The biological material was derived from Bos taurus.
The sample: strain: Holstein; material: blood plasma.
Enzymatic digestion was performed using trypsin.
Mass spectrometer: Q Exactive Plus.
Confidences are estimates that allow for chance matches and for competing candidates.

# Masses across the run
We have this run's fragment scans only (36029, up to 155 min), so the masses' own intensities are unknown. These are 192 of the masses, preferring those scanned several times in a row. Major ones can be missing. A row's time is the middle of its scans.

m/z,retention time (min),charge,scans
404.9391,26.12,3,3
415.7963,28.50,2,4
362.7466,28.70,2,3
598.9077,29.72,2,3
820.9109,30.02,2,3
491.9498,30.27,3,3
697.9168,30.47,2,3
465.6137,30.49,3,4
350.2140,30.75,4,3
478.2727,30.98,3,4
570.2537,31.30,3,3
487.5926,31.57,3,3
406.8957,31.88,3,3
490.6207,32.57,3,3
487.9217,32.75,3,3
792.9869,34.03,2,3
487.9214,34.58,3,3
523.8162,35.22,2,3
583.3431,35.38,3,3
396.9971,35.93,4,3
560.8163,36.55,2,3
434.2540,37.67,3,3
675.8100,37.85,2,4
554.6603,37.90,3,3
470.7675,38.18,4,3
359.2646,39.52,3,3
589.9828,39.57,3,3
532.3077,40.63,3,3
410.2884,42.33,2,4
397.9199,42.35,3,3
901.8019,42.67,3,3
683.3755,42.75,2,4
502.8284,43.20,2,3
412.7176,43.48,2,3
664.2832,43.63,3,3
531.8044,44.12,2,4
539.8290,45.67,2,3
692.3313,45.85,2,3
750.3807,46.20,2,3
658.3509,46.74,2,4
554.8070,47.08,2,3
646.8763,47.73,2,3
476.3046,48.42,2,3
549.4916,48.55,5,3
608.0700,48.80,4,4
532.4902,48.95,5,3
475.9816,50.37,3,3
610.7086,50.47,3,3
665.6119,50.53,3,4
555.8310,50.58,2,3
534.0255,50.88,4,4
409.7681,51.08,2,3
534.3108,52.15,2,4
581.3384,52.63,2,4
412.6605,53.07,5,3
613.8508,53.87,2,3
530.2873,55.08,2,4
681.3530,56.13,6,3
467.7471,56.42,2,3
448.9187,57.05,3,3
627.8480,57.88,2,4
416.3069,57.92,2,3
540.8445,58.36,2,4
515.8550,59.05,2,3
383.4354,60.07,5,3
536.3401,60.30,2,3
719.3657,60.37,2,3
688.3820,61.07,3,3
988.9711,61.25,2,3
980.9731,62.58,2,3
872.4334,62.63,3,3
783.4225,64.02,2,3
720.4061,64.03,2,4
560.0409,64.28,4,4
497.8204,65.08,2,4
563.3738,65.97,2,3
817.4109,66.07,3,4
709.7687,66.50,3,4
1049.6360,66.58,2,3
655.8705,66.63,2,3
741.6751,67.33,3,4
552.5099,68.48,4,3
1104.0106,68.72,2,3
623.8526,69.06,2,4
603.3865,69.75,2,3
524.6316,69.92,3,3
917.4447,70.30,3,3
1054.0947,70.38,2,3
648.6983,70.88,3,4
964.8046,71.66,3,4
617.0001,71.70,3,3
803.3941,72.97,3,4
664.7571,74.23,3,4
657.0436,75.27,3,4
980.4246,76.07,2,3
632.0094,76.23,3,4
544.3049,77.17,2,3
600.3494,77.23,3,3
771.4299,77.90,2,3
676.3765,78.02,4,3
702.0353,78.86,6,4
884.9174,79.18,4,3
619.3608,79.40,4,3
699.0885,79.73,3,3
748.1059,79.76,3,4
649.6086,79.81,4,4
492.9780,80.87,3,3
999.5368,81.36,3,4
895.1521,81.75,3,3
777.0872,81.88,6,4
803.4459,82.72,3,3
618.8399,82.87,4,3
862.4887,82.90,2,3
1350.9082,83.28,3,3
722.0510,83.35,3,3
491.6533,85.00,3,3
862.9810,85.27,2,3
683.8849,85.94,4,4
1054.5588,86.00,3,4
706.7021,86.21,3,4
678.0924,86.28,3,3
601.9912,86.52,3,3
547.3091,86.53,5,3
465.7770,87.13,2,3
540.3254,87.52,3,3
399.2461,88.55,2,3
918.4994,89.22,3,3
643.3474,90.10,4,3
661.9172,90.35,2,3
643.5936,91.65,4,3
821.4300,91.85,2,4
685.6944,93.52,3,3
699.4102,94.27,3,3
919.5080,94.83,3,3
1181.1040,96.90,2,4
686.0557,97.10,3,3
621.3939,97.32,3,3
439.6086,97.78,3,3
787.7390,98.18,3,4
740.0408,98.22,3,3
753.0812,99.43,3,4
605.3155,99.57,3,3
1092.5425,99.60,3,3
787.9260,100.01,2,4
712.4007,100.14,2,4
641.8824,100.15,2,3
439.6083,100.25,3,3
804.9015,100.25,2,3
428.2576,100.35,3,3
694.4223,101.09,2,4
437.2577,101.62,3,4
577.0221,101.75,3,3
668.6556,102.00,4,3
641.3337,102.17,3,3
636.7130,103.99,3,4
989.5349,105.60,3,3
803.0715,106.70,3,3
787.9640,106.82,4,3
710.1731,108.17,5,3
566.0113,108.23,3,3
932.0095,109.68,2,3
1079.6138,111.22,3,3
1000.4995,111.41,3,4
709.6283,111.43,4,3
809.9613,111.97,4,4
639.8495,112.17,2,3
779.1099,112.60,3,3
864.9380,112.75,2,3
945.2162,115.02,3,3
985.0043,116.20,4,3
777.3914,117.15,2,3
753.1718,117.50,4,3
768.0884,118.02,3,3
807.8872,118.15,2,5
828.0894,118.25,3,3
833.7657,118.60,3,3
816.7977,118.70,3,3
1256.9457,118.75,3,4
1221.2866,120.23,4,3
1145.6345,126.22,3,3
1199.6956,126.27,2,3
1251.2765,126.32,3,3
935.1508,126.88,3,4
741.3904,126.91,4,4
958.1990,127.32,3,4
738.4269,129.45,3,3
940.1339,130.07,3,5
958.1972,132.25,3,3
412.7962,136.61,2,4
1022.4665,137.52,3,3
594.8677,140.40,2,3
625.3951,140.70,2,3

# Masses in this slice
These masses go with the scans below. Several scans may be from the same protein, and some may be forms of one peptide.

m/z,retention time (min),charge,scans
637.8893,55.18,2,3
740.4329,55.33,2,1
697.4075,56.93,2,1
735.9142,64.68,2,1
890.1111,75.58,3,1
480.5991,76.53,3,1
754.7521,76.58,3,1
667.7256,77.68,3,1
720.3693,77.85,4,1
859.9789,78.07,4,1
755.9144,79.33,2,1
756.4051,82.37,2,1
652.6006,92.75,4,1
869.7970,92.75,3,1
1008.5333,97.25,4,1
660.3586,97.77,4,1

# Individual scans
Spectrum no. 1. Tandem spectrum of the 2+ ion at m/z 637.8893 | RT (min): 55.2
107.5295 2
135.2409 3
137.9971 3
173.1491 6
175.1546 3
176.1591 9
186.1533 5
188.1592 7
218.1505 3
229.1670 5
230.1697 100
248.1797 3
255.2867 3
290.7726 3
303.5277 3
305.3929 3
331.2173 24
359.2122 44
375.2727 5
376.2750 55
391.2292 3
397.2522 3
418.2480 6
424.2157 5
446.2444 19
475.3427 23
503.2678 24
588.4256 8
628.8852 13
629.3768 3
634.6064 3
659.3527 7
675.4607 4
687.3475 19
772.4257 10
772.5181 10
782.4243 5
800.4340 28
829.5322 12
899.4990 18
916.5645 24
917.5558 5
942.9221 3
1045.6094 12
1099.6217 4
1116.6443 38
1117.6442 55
Peptide: (tmt)-ESGPSLVK(tmt), probability 99%
From: Ig-like domain-containing protein (A5D7Q2)
Labelled peaks: {"230.1697": "tag ion", "331.2173": "a1", "359.2122": "b1", "376.2750": "y1", "418.2480": "a2", "446.2444": "b2", "475.3427": "y2", "503.2678": "b3", "588.4256": "y3", "628.8852": "p-H2O 2+", "629.3768": "p-NH3 2+", "659.3527": "a5", "675.4607": "y4", "687.3475": "b5", "772.5181": "y5", "782.4243": "b6-H2O", "800.4340": "b6", "829.5322": "y6", "899.4990": "b7", "916.5645": "y7"}

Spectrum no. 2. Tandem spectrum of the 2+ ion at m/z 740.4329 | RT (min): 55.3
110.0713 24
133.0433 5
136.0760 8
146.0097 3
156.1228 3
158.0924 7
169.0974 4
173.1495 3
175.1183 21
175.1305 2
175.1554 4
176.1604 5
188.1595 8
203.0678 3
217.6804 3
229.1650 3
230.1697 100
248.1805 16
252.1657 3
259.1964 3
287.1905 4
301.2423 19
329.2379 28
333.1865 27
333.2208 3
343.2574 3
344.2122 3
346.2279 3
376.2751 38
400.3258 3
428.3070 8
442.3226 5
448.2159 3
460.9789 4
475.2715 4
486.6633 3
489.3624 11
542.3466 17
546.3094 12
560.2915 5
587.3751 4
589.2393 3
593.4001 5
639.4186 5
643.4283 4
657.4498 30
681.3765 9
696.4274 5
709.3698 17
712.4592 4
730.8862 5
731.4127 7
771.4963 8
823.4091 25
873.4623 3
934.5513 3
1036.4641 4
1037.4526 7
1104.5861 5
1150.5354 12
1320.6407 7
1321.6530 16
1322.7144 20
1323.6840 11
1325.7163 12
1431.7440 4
Peptide: (tmt)-GSTSFNPALK(tmt), probability 99%
From: a variant or close relative of Ig-like domain-containing protein (A5D7Q2)
Labelled peaks: {"230.1697": "tag ion", "259.1964": "a1", "287.1905": "b1", "346.2279": "a2", "376.2751": "y1", "475.2715": "b3", "489.3624": "y2", "657.4498": "y4", "681.3765": "a5", "709.3698": "b5", "771.4963": "y5", "823.4091": "b6", "1104.5861": "b9"}

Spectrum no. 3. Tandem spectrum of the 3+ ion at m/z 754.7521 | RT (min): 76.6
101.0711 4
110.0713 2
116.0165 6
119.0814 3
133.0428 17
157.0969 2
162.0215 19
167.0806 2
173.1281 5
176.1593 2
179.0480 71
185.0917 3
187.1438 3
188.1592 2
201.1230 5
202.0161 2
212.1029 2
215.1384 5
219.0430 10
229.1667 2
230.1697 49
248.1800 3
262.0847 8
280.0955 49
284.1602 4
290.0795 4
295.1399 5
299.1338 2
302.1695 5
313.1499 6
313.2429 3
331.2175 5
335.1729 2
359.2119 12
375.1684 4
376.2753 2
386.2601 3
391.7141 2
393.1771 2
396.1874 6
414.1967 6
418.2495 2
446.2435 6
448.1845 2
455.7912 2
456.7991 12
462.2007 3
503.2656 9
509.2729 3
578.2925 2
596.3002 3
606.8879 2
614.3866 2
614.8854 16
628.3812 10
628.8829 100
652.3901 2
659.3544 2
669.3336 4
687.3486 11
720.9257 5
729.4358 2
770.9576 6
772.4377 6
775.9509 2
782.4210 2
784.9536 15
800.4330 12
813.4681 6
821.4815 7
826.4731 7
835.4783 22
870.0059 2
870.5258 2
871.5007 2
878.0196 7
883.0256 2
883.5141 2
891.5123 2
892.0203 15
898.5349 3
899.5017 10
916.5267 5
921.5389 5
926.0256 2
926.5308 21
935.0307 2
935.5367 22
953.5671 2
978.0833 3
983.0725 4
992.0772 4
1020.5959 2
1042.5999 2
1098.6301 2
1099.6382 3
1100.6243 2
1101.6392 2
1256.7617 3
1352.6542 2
Against scan 1, the neutral mass is about 987.47 Da heavier. Shared peaks include scan 1's b1, b2, b3, b5, b6 and b7.
Peptide: (tmt)-ESGPSLVK(tmt)PSQTLSLTC(cam), probability 99%
From: Ig-like domain-containing protein (A5D7Q2)
Labelled peaks: {"101.0711": "immonium Q", "133.0428": "immonium C(cam)", "157.0969": "int PS-CO", "167.0806": "int PS-H2O", "173.1281": "int SL-CO", "179.0480": "y1", "185.0917": "int PS", "187.1438": "int TL-CO", "201.1230": "int SL", "215.1384": "int TL", "230.1697": "tag ion", "262.0847": "y2-H2O", "280.0955": "y2", "284.1602": "int TLS-H2O", "295.1399": "int PSQ-H2O", "302.1695": "int TLS", "313.1499": "int PSQ", "331.2175": "a1", "359.2119": "b1", "375.1684": "y3-H2O", "393.1771": "y3", "414.1967": "int PSQT", "418.2495": "a2", "446.2435": "b2", "462.2007": "y4-H2O", "503.2656": "b3", "628.8829": "b8 2+", "659.3544": "a5", "669.3336": "b5-H2O", "687.3486": "b5", "720.9257": "b10 2+", "772.4377": "a6", "775.9509": "b11-H2O 2+", "782.4210": "b6-H2O", "784.9536": "b11 2+", "800.4330": "b6", "826.4731": "b12-H2O 2+", "835.4783": "b12 2+", "871.5007": "a7", "883.5141": "b13-NH3 2+", "892.0203": "b13 2+", "899.5017": "b7", "926.5308": "b14-H2O 2+", "935.5367": "b14 2+", "983.0725": "b15-H2O 2+", "992.0772": "b15 2+", "1042.5999": "b16 2+", "1256.7617": "b8"}

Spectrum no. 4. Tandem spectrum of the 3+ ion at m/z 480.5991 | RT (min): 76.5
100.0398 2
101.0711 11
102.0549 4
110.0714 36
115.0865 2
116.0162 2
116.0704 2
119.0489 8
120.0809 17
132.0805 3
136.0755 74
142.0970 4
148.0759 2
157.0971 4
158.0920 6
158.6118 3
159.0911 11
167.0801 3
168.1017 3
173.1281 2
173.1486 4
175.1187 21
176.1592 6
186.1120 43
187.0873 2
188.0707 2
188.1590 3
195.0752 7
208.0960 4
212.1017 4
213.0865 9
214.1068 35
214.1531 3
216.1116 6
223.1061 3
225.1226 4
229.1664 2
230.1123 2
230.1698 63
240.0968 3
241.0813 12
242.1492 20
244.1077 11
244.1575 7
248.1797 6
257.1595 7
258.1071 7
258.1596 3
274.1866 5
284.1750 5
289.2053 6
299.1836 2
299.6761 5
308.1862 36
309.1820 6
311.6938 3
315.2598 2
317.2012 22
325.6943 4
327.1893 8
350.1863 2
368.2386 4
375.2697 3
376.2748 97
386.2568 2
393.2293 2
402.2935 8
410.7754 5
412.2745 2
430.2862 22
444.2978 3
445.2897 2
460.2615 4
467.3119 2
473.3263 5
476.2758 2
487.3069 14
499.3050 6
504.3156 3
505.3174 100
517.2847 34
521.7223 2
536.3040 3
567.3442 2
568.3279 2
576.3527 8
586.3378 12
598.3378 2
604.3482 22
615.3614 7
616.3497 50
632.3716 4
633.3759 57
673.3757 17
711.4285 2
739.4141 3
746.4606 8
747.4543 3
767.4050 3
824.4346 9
Peptide: (tmt)-SLSSYGVGWVR, probability 99%
From: a variant or close relative of Ig-like domain-containing protein (A5D7Q2)
Labelled peaks: {"136.0755": "immonium Y", "158.0920": "y1-NH3", "159.0911": "immonium W", "175.1187": "y1", "230.1698": "tag ion", "257.1595": "y2-NH3", "274.1866": "y2", "289.2053": "a1", "317.2012": "b1", "402.2935": "a2", "412.2745": "b2-H2O", "430.2862": "b2", "460.2615": "y3", "499.3050": "b3-H2O", "517.2847": "y4", "576.3527": "a4", "586.3378": "b4-H2O", "604.3482": "b4", "616.3497": "y5", "673.3757": "y6", "739.4141": "a5", "767.4050": "b5", "824.4346": "b6"}

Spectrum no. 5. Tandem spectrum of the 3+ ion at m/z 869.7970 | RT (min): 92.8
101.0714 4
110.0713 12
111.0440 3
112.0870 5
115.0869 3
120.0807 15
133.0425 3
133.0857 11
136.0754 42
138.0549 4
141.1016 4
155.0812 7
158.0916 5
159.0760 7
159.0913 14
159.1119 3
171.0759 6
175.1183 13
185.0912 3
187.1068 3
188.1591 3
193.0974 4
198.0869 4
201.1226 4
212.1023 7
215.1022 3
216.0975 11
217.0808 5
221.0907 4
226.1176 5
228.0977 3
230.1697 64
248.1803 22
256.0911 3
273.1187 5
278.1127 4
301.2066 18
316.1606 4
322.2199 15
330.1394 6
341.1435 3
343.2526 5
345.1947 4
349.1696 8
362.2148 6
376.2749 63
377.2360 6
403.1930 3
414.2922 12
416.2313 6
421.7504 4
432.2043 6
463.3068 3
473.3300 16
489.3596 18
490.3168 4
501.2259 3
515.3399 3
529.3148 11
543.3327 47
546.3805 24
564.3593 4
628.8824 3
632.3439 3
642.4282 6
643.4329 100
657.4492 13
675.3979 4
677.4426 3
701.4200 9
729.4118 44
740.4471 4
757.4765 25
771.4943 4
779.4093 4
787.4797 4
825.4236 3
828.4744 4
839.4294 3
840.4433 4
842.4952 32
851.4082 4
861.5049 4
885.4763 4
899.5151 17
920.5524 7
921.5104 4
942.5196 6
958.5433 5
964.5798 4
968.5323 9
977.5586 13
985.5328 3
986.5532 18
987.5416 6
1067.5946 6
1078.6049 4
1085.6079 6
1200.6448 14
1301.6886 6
Peptide: (tmt)-ALEWLGSIDTGGNSGYNPGLK(tmt), probability 99%
From: a variant or close relative of Ig-like domain-containing protein (A5D7Q2)
Labelled peaks: {"136.0754": "immonium Y", "155.0812": "int PG", "159.0760": "int TG", "159.0913": "immonium W", "193.0974": "int GY-CO", "198.0869": "int TGG-H2O", "201.1226": "int SI", "212.1023": "int NP", "216.0975": "int TGG", "217.0808": "int DT", "221.0907": "int GY", "230.1697": "tag ion", "278.1127": "int YN", "301.2066": "b1", "322.2199": "y4 2+", "330.1394": "int TGGN", "376.2749": "y1", "414.2922": "b2", "489.3596": "y2", "515.3399": "a3", "543.3327": "b3", "546.3805": "y3", "643.4329": "y4", "701.4200": "a4", "729.4118": "b4", "740.4471": "y5-NH3", "757.4765": "y5", "842.4952": "b5", "899.5151": "b6", "968.5323": "b7-H2O", "977.5586": "y7", "986.5532": "b7"}
Probable co-eluting peptide: (tmt)-FLANVSTVLTSK(tmt) [z=2] - y2 463.3068, b4 675.3979, y4 677.4426, b6 861.5049, y7 964.5798

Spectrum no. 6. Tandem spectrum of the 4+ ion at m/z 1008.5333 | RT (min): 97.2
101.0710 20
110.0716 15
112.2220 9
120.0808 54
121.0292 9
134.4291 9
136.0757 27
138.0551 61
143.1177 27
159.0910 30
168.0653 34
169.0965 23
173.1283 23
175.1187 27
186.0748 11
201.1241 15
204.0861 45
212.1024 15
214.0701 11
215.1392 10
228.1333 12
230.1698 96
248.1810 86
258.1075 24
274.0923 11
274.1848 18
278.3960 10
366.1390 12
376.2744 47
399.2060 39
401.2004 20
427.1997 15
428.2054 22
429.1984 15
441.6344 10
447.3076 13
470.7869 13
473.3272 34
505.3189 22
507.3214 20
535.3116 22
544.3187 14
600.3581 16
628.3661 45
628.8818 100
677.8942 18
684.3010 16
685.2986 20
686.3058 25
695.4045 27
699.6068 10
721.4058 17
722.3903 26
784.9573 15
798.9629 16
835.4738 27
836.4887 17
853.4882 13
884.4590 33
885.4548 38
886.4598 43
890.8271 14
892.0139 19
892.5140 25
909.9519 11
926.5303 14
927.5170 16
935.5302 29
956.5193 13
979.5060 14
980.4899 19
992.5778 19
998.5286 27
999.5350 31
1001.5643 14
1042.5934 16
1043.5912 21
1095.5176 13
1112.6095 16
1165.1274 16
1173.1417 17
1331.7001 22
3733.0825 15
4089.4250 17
Compared with scan 3, this peptide measures about 1768.87 Da heavier. Recurring here: that scan's b8 2+, b11 2+, b12 2+, b13 2+, b14 2+ and b16 2+.
Peptide: (tmt)-ESGPSLVK(tmt)PSQTLSLTC(cam)TISGFSLSSYAVDWVR, probability 65%; alternatively anything else, probability 35%
Labelled peaks: {"101.0710": "immonium Q", "120.0808": "immonium F", "136.0757": "immonium Y", "159.0910": "immonium W", "175.1187": "y1", "230.1698": "tag ion", "274.1848": "y2", "628.8818": "b8 2+", "784.9573": "b11 2+", "835.4738": "b12 2+", "885.4548": "y16-H2O 2+", "892.0139": "b13 2+", "892.5140": "b13 2+ isotope", "926.5303": "b14-H2O 2+", "935.5302": "b14 2+", "1042.5934": "b16 2+", "1173.1417": "b18 2+"}

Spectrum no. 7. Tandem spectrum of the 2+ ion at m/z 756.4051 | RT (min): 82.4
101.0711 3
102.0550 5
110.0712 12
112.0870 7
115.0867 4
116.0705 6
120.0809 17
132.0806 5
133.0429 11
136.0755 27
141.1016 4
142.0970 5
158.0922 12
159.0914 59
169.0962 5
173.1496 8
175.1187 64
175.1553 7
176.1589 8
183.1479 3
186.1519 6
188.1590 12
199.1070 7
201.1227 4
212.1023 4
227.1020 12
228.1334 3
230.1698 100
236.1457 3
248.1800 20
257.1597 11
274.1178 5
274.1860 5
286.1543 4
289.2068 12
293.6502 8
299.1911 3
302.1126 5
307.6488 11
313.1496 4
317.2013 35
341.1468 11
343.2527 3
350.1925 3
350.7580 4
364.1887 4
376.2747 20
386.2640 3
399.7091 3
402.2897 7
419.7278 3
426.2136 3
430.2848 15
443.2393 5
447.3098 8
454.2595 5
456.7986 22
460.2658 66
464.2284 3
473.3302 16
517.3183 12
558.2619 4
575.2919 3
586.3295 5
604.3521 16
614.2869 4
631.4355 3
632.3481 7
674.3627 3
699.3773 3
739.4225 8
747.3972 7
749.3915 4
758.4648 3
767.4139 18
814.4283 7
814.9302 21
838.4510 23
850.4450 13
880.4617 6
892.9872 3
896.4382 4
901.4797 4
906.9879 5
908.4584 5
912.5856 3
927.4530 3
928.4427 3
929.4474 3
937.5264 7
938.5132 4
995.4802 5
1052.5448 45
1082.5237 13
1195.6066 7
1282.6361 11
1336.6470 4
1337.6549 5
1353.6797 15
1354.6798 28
Peptide: (tmt)-SLSSYAVDWVR, probability 99%
From: a variant or close relative of Ig-like domain-containing protein (A5D7Q2)
Labelled peaks: {"112.0870": "immonium R-NH3", "136.0755": "immonium Y", "158.0922": "y1-NH3", "159.0914": "immonium W", "175.1187": "y1", "201.1227": "int LS", "230.1698": "tag ion", "257.1597": "y2-NH3", "274.1178": "int DW-CO", "274.1860": "y2", "286.1543": "int WV", "289.2068": "a1", "302.1126": "int DW", "317.2013": "b1", "402.2897": "a2", "430.2848": "b2", "443.2393": "y3-NH3", "460.2658": "y3", "517.3183": "b3", "558.2619": "y4-NH3", "575.2919": "y4", "604.3521": "b4", "674.3627": "y5", "739.4225": "a5", "747.3972": "p-H2O 2+", "767.4139": "b5", "838.4510": "b6", "908.4584": "y7", "937.5264": "b7", "1052.5448": "b8", "1082.5237": "y9", "1195.6066": "y10"}

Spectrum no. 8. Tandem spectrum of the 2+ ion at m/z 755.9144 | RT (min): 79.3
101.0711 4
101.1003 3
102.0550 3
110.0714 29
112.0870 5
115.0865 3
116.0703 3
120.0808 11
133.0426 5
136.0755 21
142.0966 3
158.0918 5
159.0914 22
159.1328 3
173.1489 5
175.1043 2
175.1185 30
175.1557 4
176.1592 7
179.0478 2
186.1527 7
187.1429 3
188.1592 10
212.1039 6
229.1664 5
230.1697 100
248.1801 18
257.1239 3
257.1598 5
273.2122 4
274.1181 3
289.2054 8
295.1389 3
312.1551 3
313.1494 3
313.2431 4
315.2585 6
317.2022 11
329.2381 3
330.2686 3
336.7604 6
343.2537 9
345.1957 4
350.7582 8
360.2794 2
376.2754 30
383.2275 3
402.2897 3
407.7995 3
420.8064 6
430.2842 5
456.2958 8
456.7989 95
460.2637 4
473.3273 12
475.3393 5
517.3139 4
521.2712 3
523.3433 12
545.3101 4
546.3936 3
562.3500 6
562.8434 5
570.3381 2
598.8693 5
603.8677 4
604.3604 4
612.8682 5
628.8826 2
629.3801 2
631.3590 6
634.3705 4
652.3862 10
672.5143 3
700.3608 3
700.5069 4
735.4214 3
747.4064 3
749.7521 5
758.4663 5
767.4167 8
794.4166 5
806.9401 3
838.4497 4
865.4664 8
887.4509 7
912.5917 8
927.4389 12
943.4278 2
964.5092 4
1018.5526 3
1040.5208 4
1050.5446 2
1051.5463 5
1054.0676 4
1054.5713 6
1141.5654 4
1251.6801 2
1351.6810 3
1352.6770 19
Peptide: (tmt)-SLSSYGINWVR, probability 65%; alternatively anything else, probability 35%
From: Ig-like domain-containing protein (A5D7Q2), if the peptide is right
Labelled peaks: {"112.0870": "immonium R-NH3", "136.0755": "immonium Y", "158.0918": "y1-NH3", "159.0914": "immonium W", "175.1185": "y1", "230.1697": "tag ion", "257.1598": "y2-NH3", "289.2054": "a1", "317.2022": "b1", "402.2897": "a2", "430.2842": "b2", "460.2637": "y3", "517.3139": "b3", "604.3604": "b4", "747.4064": "p-NH3 2+", "767.4167": "b5", "1051.5463": "b8"}

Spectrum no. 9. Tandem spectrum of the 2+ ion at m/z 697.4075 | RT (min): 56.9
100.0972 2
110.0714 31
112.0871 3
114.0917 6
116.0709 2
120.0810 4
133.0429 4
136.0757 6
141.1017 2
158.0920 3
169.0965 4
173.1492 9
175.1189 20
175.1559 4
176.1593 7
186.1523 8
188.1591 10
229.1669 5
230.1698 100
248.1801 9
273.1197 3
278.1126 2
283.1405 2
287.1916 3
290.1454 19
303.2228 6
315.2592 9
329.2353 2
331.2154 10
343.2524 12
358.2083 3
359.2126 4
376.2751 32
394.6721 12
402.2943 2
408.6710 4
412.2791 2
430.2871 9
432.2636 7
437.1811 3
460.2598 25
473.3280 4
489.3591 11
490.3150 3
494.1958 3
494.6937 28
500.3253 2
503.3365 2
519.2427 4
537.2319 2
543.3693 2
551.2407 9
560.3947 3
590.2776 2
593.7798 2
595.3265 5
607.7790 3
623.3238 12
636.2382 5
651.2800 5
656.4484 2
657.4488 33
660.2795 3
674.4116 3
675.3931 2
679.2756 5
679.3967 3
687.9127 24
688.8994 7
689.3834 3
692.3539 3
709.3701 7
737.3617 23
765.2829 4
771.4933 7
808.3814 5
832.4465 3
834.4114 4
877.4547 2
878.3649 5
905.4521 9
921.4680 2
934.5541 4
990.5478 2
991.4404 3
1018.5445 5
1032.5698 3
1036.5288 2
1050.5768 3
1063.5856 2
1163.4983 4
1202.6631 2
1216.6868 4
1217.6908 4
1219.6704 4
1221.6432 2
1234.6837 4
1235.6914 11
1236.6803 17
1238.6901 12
Peptide: none found

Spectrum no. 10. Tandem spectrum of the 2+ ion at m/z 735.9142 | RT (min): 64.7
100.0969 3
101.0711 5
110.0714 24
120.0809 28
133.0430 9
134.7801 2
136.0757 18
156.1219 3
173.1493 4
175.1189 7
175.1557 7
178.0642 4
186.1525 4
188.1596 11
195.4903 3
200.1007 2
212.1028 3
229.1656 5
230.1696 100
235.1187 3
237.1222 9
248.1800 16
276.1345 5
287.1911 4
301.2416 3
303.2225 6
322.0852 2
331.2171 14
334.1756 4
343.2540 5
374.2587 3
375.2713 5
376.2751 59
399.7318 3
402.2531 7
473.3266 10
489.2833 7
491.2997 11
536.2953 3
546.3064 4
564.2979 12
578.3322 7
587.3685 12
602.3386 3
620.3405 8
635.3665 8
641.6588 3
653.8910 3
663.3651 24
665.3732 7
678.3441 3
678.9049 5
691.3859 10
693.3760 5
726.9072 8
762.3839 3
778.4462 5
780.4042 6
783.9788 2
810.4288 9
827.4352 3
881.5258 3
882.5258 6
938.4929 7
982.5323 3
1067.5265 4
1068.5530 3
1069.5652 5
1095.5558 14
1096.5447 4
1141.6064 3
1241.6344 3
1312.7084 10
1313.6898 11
Peptide: (tmt)-TASGFSLSDK(tmt), probability 99%
From: a variant or close relative of Ig-like domain-containing protein (A5D7Q2)
Labelled peaks: {"120.0809": "immonium F", "230.1696": "tag ion", "303.2225": "a1", "331.2171": "b1", "374.2587": "a2", "376.2751": "y1", "402.2531": "b2", "489.2833": "b3", "491.2997": "y2", "546.3064": "b4", "578.3322": "y3", "693.3760": "b5", "726.9072": "p-H2O 2+", "762.3839": "b6-H2O", "778.4462": "y5", "780.4042": "b6", "982.5323": "y7", "1069.5652": "y8", "1095.5558": "b9"}

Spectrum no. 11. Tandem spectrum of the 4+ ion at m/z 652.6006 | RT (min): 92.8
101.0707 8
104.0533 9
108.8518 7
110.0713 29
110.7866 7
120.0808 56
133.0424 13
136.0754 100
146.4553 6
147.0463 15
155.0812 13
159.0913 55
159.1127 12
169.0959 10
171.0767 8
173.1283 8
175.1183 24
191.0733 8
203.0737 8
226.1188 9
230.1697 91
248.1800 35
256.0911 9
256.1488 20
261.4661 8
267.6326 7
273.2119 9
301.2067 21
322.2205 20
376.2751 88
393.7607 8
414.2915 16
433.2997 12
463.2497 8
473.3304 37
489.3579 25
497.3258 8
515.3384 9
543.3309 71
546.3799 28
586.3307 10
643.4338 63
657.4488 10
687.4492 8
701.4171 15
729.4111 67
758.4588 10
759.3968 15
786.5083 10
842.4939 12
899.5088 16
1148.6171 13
The same neutral mass as scan 5, at another charge and at about the same time. The peaks in common include that scan's b4, b5, b6, y1, y2, y3, y4 and y4 2+.
Peptide: (tmt)-ALEWLGSIDTGGNSGYNPGLK(tmt), probability 99%
From: a variant or close relative of Ig-like domain-containing protein (A5D7Q2)
Labelled peaks: {"136.0754": "immonium Y", "155.0812": "int PG", "159.0913": "immonium W", "230.1697": "tag ion", "273.2119": "a1", "301.2067": "b1", "322.2205": "y4 2+", "376.2751": "y1", "414.2915": "b2", "489.3579": "y2", "515.3384": "a3", "543.3309": "b3", "546.3799": "y3", "643.4338": "y4", "701.4171": "a4", "729.4111": "b4", "842.4939": "b5", "899.5088": "b6"}

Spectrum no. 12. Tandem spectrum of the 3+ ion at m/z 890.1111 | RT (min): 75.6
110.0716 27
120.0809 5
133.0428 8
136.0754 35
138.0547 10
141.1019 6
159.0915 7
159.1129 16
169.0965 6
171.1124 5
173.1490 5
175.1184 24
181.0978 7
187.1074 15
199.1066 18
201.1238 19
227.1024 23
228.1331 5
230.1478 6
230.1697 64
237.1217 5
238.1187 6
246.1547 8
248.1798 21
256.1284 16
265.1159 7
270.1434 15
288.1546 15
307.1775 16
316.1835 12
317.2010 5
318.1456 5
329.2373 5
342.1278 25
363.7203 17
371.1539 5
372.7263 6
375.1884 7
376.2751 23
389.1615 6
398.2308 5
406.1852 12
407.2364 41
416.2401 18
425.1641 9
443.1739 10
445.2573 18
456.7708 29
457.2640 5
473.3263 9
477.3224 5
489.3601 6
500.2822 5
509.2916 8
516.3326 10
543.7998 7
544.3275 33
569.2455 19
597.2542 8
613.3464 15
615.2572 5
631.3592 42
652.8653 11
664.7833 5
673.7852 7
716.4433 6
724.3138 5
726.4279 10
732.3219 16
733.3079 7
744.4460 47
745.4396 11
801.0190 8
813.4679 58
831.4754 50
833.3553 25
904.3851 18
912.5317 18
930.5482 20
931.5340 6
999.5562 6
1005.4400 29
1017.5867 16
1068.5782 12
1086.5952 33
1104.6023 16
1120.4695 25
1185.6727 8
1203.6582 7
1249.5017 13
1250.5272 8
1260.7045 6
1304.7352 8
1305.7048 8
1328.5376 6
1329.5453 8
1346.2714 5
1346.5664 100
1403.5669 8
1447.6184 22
Peptide: (tmt)-SQVSLSLSSVTTEDTATYYC(cam)AR, probability 90%
From: a variant or close relative of Ig-like domain-containing protein (A5D7Q2)
Labelled peaks: {"133.0428": "immonium C(cam)", "136.0754": "immonium Y", "175.1184": "y1", "230.1697": "tag ion", "246.1547": "y2", "270.1434": "int SLS-H2O", "288.1546": "int SLS", "317.2010": "b1", "375.1884": "int SLSS", "389.1615": "y3-NH3", "406.1852": "y3", "445.2573": "b2", "516.3326": "a3", "544.3275": "b3", "569.2455": "y4", "613.3464": "b4-H2O", "631.3592": "b4", "716.4433": "a5", "726.4279": "b5-H2O", "744.4460": "b5", "813.4679": "b6-H2O", "831.4754": "b6", "833.3553": "y6", "904.3851": "y7", "1005.4400": "y8", "1120.4695": "y9", "1249.5017": "y10"}

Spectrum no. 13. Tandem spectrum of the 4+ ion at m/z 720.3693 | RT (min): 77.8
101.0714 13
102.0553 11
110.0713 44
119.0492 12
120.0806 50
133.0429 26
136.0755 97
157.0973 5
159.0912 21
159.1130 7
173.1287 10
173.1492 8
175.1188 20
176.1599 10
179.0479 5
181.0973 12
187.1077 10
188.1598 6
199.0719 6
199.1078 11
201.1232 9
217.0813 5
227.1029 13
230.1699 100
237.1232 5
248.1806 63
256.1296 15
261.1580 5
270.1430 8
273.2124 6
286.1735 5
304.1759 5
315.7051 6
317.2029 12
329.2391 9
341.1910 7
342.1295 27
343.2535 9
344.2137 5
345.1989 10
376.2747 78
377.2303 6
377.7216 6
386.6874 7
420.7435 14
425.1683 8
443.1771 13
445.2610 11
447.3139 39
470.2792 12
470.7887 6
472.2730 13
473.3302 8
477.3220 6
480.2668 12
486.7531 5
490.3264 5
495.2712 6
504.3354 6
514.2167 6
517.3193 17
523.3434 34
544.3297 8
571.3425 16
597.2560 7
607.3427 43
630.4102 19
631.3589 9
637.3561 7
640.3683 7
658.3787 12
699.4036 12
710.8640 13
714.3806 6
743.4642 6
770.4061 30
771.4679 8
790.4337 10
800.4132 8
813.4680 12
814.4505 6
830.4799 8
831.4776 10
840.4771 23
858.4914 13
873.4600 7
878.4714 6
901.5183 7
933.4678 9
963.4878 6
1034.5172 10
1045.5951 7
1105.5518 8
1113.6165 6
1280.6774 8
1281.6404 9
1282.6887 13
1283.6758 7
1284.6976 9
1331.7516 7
Peptide: (tmt)-SQVSLSVSNVTPEDTATYYC(cam)AK(tmt), probability 99%
From: a variant or close relative of Ig-like domain-containing protein (A5D7Q2)
Labelled peaks: {"101.0714": "immonium Q", "102.0553": "immonium E", "133.0429": "immonium C(cam)", "136.0755": "immonium Y", "230.1699": "tag ion", "304.1759": "y3 2+", "317.2029": "b1", "342.1295": "int PED", "376.2747": "y1", "443.1771": "int TPED", "445.2610": "b2", "447.3139": "y2", "514.2167": "int PEDTA", "544.3297": "b3", "607.3427": "y3", "631.3589": "b4", "770.4061": "y4", "813.4680": "b6-H2O", "814.4505": "b6-NH3", "831.4776": "b6", "933.4678": "y5", "1034.5172": "y6", "1105.5518": "y7", "1113.6165": "b9-H2O", "1281.6404": "y21 2+", "1331.7516": "b11"}

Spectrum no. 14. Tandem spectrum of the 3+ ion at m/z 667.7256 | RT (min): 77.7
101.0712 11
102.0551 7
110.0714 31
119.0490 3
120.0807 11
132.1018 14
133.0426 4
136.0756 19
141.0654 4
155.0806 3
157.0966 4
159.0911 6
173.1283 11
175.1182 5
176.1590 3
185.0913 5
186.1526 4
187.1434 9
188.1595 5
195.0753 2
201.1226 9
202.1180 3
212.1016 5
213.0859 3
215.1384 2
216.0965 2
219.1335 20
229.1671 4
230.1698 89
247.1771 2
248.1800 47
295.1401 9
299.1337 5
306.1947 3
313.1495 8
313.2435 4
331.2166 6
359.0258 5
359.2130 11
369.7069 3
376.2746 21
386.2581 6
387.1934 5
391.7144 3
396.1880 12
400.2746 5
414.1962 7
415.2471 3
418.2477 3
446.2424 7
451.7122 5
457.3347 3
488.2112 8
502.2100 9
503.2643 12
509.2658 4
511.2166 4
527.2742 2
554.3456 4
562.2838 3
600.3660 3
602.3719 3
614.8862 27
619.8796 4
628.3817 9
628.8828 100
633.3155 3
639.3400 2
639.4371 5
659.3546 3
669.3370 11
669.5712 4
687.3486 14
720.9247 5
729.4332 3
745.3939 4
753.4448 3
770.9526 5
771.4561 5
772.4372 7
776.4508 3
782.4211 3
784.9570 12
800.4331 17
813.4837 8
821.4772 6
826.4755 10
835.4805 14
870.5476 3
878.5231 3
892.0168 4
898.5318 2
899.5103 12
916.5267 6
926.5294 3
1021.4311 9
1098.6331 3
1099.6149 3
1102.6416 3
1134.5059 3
Against scan 3, this peptide measures about 261.08 Da lighter. Shared peaks include that scan's b5, b6, b7, b8 2+, b10 2+, b11 2+, b12 2+ and b13 2+. Shifted by that mass: that scan's y3 to 132.1018 (y1 here).
Peptide: (tmt)-ESGPSLVK(tmt)PSQTLSL, probability 99%
From: Ig-like domain-containing protein (A5D7Q2)
Labelled peaks: {"101.0712": "immonium Q", "102.0551": "immonium E", "132.1018": "y1", "201.1226": "y2-H2O", "219.1335": "y2", "230.1698": "tag ion", "295.1401": "int PSQ-H2O", "313.1495": "int PSQ", "331.2166": "a1", "359.2130": "b1", "414.1962": "int PSQT", "418.2477": "a2", "446.2424": "b2", "503.2643": "b3", "619.8796": "b8-H2O 2+", "628.8828": "b8 2+", "659.3546": "a5", "669.3370": "b5-H2O", "687.3486": "b5", "720.9247": "b10 2+", "772.4372": "a6", "776.4508": "b11-NH3 2+", "782.4211": "b6-H2O", "784.9570": "b11 2+", "800.4331": "b6", "826.4755": "b12-H2O 2+", "835.4805": "b12 2+", "892.0168": "b13 2+", "899.5103": "b7", "926.5294": "b14-H2O 2+"}

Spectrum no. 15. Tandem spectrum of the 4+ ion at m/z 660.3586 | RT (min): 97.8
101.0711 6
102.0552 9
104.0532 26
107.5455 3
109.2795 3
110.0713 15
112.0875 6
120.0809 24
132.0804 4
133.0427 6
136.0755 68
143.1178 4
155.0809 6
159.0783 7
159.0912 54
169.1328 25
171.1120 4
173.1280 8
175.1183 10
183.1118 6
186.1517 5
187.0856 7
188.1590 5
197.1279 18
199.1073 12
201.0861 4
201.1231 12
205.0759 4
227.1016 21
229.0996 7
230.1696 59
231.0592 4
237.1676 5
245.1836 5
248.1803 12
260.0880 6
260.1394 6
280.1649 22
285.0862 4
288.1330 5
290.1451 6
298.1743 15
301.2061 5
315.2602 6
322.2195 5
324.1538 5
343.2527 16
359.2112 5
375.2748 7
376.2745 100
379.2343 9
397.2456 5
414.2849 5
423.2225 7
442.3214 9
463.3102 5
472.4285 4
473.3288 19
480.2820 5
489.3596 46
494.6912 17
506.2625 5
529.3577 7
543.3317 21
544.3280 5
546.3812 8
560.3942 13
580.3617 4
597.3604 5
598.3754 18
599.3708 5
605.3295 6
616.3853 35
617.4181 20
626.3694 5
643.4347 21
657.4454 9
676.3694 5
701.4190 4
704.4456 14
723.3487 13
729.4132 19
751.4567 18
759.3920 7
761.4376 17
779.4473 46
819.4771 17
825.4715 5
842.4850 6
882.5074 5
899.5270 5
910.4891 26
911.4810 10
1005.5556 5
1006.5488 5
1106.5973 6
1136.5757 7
Peptide: (tmt)-ALEWIGSIDSSGNTGYNPGLK(tmt) picked at isotope +1, probability 85%; alternatively anything else, probability 15%
From: a variant or close relative of Ig-like domain-containing protein (A5D7Q2)
Labelled peaks: {"102.0552": "immonium E", "136.0755": "immonium Y", "159.0912": "immonium W", "230.1696": "tag ion", "245.1836": "y2 2+", "301.2061": "b1", "322.2195": "y4 2+", "376.2745": "y1", "414.2849": "b2", "489.3596": "y2", "529.3577": "y3-NH3", "543.3317": "b3", "546.3812": "y3", "643.4347": "y4", "701.4190": "a4", "729.4132": "b4", "842.4850": "b5", "899.5270": "b6"}

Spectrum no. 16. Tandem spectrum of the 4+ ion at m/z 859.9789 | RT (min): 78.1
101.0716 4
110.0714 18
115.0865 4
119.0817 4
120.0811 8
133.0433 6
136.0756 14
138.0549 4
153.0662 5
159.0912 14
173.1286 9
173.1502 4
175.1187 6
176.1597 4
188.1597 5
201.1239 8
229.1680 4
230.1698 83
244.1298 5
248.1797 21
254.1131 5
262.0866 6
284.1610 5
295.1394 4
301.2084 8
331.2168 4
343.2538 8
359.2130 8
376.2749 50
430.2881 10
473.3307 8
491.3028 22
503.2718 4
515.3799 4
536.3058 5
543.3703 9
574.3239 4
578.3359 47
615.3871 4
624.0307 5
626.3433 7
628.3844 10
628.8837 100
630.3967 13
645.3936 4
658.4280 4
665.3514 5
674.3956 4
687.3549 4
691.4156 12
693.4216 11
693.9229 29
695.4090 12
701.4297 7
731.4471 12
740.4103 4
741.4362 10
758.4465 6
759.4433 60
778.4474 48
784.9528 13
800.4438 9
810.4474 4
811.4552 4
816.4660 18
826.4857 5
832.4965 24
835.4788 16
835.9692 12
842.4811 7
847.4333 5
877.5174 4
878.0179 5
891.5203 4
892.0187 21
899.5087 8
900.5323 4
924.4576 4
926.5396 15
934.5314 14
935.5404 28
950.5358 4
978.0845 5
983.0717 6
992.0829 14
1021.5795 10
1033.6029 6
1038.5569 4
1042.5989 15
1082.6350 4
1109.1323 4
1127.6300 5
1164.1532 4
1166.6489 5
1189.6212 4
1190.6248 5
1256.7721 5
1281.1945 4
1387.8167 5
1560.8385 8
Relative to scan 3, this peptide measures about 1174.65 Da heavier. Recurring here: that scan's b8, b8 2+, b11 2+, b12 2+, b13 2+, b14 2+, b15 2+ and b16 2+.
Peptide: (tmt)-ESGPSLVK(tmt)PSQTLSLTC(cam)TASGVSLSDK(tmt), probability 99%
From: a variant or close relative of Ig-like domain-containing protein (A5D7Q2)
Labelled peaks: {"101.0716": "immonium Q", "133.0433": "immonium C(cam)", "173.1286": "int SL-CO", "201.1239": "int SL", "230.1698": "tag ion", "244.1298": "int SGV", "262.0866": "int TC(cam)", "331.2168": "a1", "359.2130": "b1", "376.2749": "y1", "491.3028": "y2", "503.2718": "b3", "578.3359": "y3", "628.8837": "b8 2+", "674.3956": "y4-NH3", "687.3549": "b5", "691.4156": "y4", "778.4474": "y5", "784.9528": "b11 2+", "800.4438": "b6", "826.4857": "b12-H2O 2+", "835.4788": "b12 2+", "877.5174": "y6", "892.0187": "b13 2+", "899.5087": "b7", "926.5396": "b14-H2O 2+", "934.5314": "y7", "935.5404": "b14 2+", "983.0717": "b15-H2O 2+", "992.0829": "b15 2+", "1021.5795": "y8", "1033.6029": "b16-H2O 2+", "1042.5989": "b16 2+", "1164.1532": "b18-H2O 2+", "1256.7721": "b8"}

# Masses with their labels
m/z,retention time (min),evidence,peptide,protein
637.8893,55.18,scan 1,(tmt)-ESGPSLVK(tmt),Ig-like domain-containing protein (A5D7Q2)
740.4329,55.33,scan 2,(tmt)-GSTSFNPALK(tmt),a variant or close relative of Ig-like domain-containing protein (A5D7Q2)
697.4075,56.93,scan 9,not assigned,-
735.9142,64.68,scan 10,(tmt)-TASGFSLSDK(tmt),a variant or close relative of Ig-like domain-containing protein (A5D7Q2)
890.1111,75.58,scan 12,(tmt)-SQVSLSLSSVTTEDTATYYC(cam)AR,a variant or close relative of Ig-like domain-containing protein (A5D7Q2)
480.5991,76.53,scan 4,(tmt)-SLSSYGVGWVR,a variant or close relative of Ig-like domain-containing protein (A5D7Q2)
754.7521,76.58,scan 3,(tmt)-ESGPSLVK(tmt)PSQTLSLTC(cam),Ig-like domain-containing protein (A5D7Q2)
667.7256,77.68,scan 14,(tmt)-ESGPSLVK(tmt)PSQTLSL,Ig-like domain-containing protein (A5D7Q2)
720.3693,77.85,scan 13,(tmt)-SQVSLSVSNVTPEDTATYYC(cam)AK(tmt),a variant or close relative of Ig-like domain-containing protein (A5D7Q2)
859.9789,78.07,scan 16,(tmt)-ESGPSLVK(tmt)PSQTLSLTC(cam)TASGVSLSDK(tmt),a variant or close relative of Ig-like domain-containing protein (A5D7Q2)
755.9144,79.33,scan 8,(tmt)-SLSSYGINWVR (uncertain),"Ig-like domain-containing protein (A5D7Q2), if the peptide is right"
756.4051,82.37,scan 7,(tmt)-SLSSYAVDWVR,a variant or close relative of Ig-like domain-containing protein (A5D7Q2)
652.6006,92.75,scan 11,(tmt)-ALEWLGSIDTGGNSGYNPGLK(tmt),a variant or close relative of Ig-like domain-containing protein (A5D7Q2)
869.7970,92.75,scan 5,(tmt)-ALEWLGSIDTGGNSGYNPGLK(tmt),a variant or close relative of Ig-like domain-containing protein (A5D7Q2)
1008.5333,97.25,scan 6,(tmt)-ESGPSLVK(tmt)PSQTLSLTC(cam)TISGFSLSSYAVDWVR (uncertain),-
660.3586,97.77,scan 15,(tmt)-ALEWIGSIDSSGNTGYNPGLK(tmt) picked at isotope +1,a variant or close relative of Ig-like domain-containing protein (A5D7Q2)

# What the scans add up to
- Scans 1, 2, 3, 4, 5, 7, 10, 11, 12, 13, 14, 15 and 16: 12 peptides of Ig-like domain-containing protein (A5D7Q2) or of its close relatives. Scan 8 may belong here too.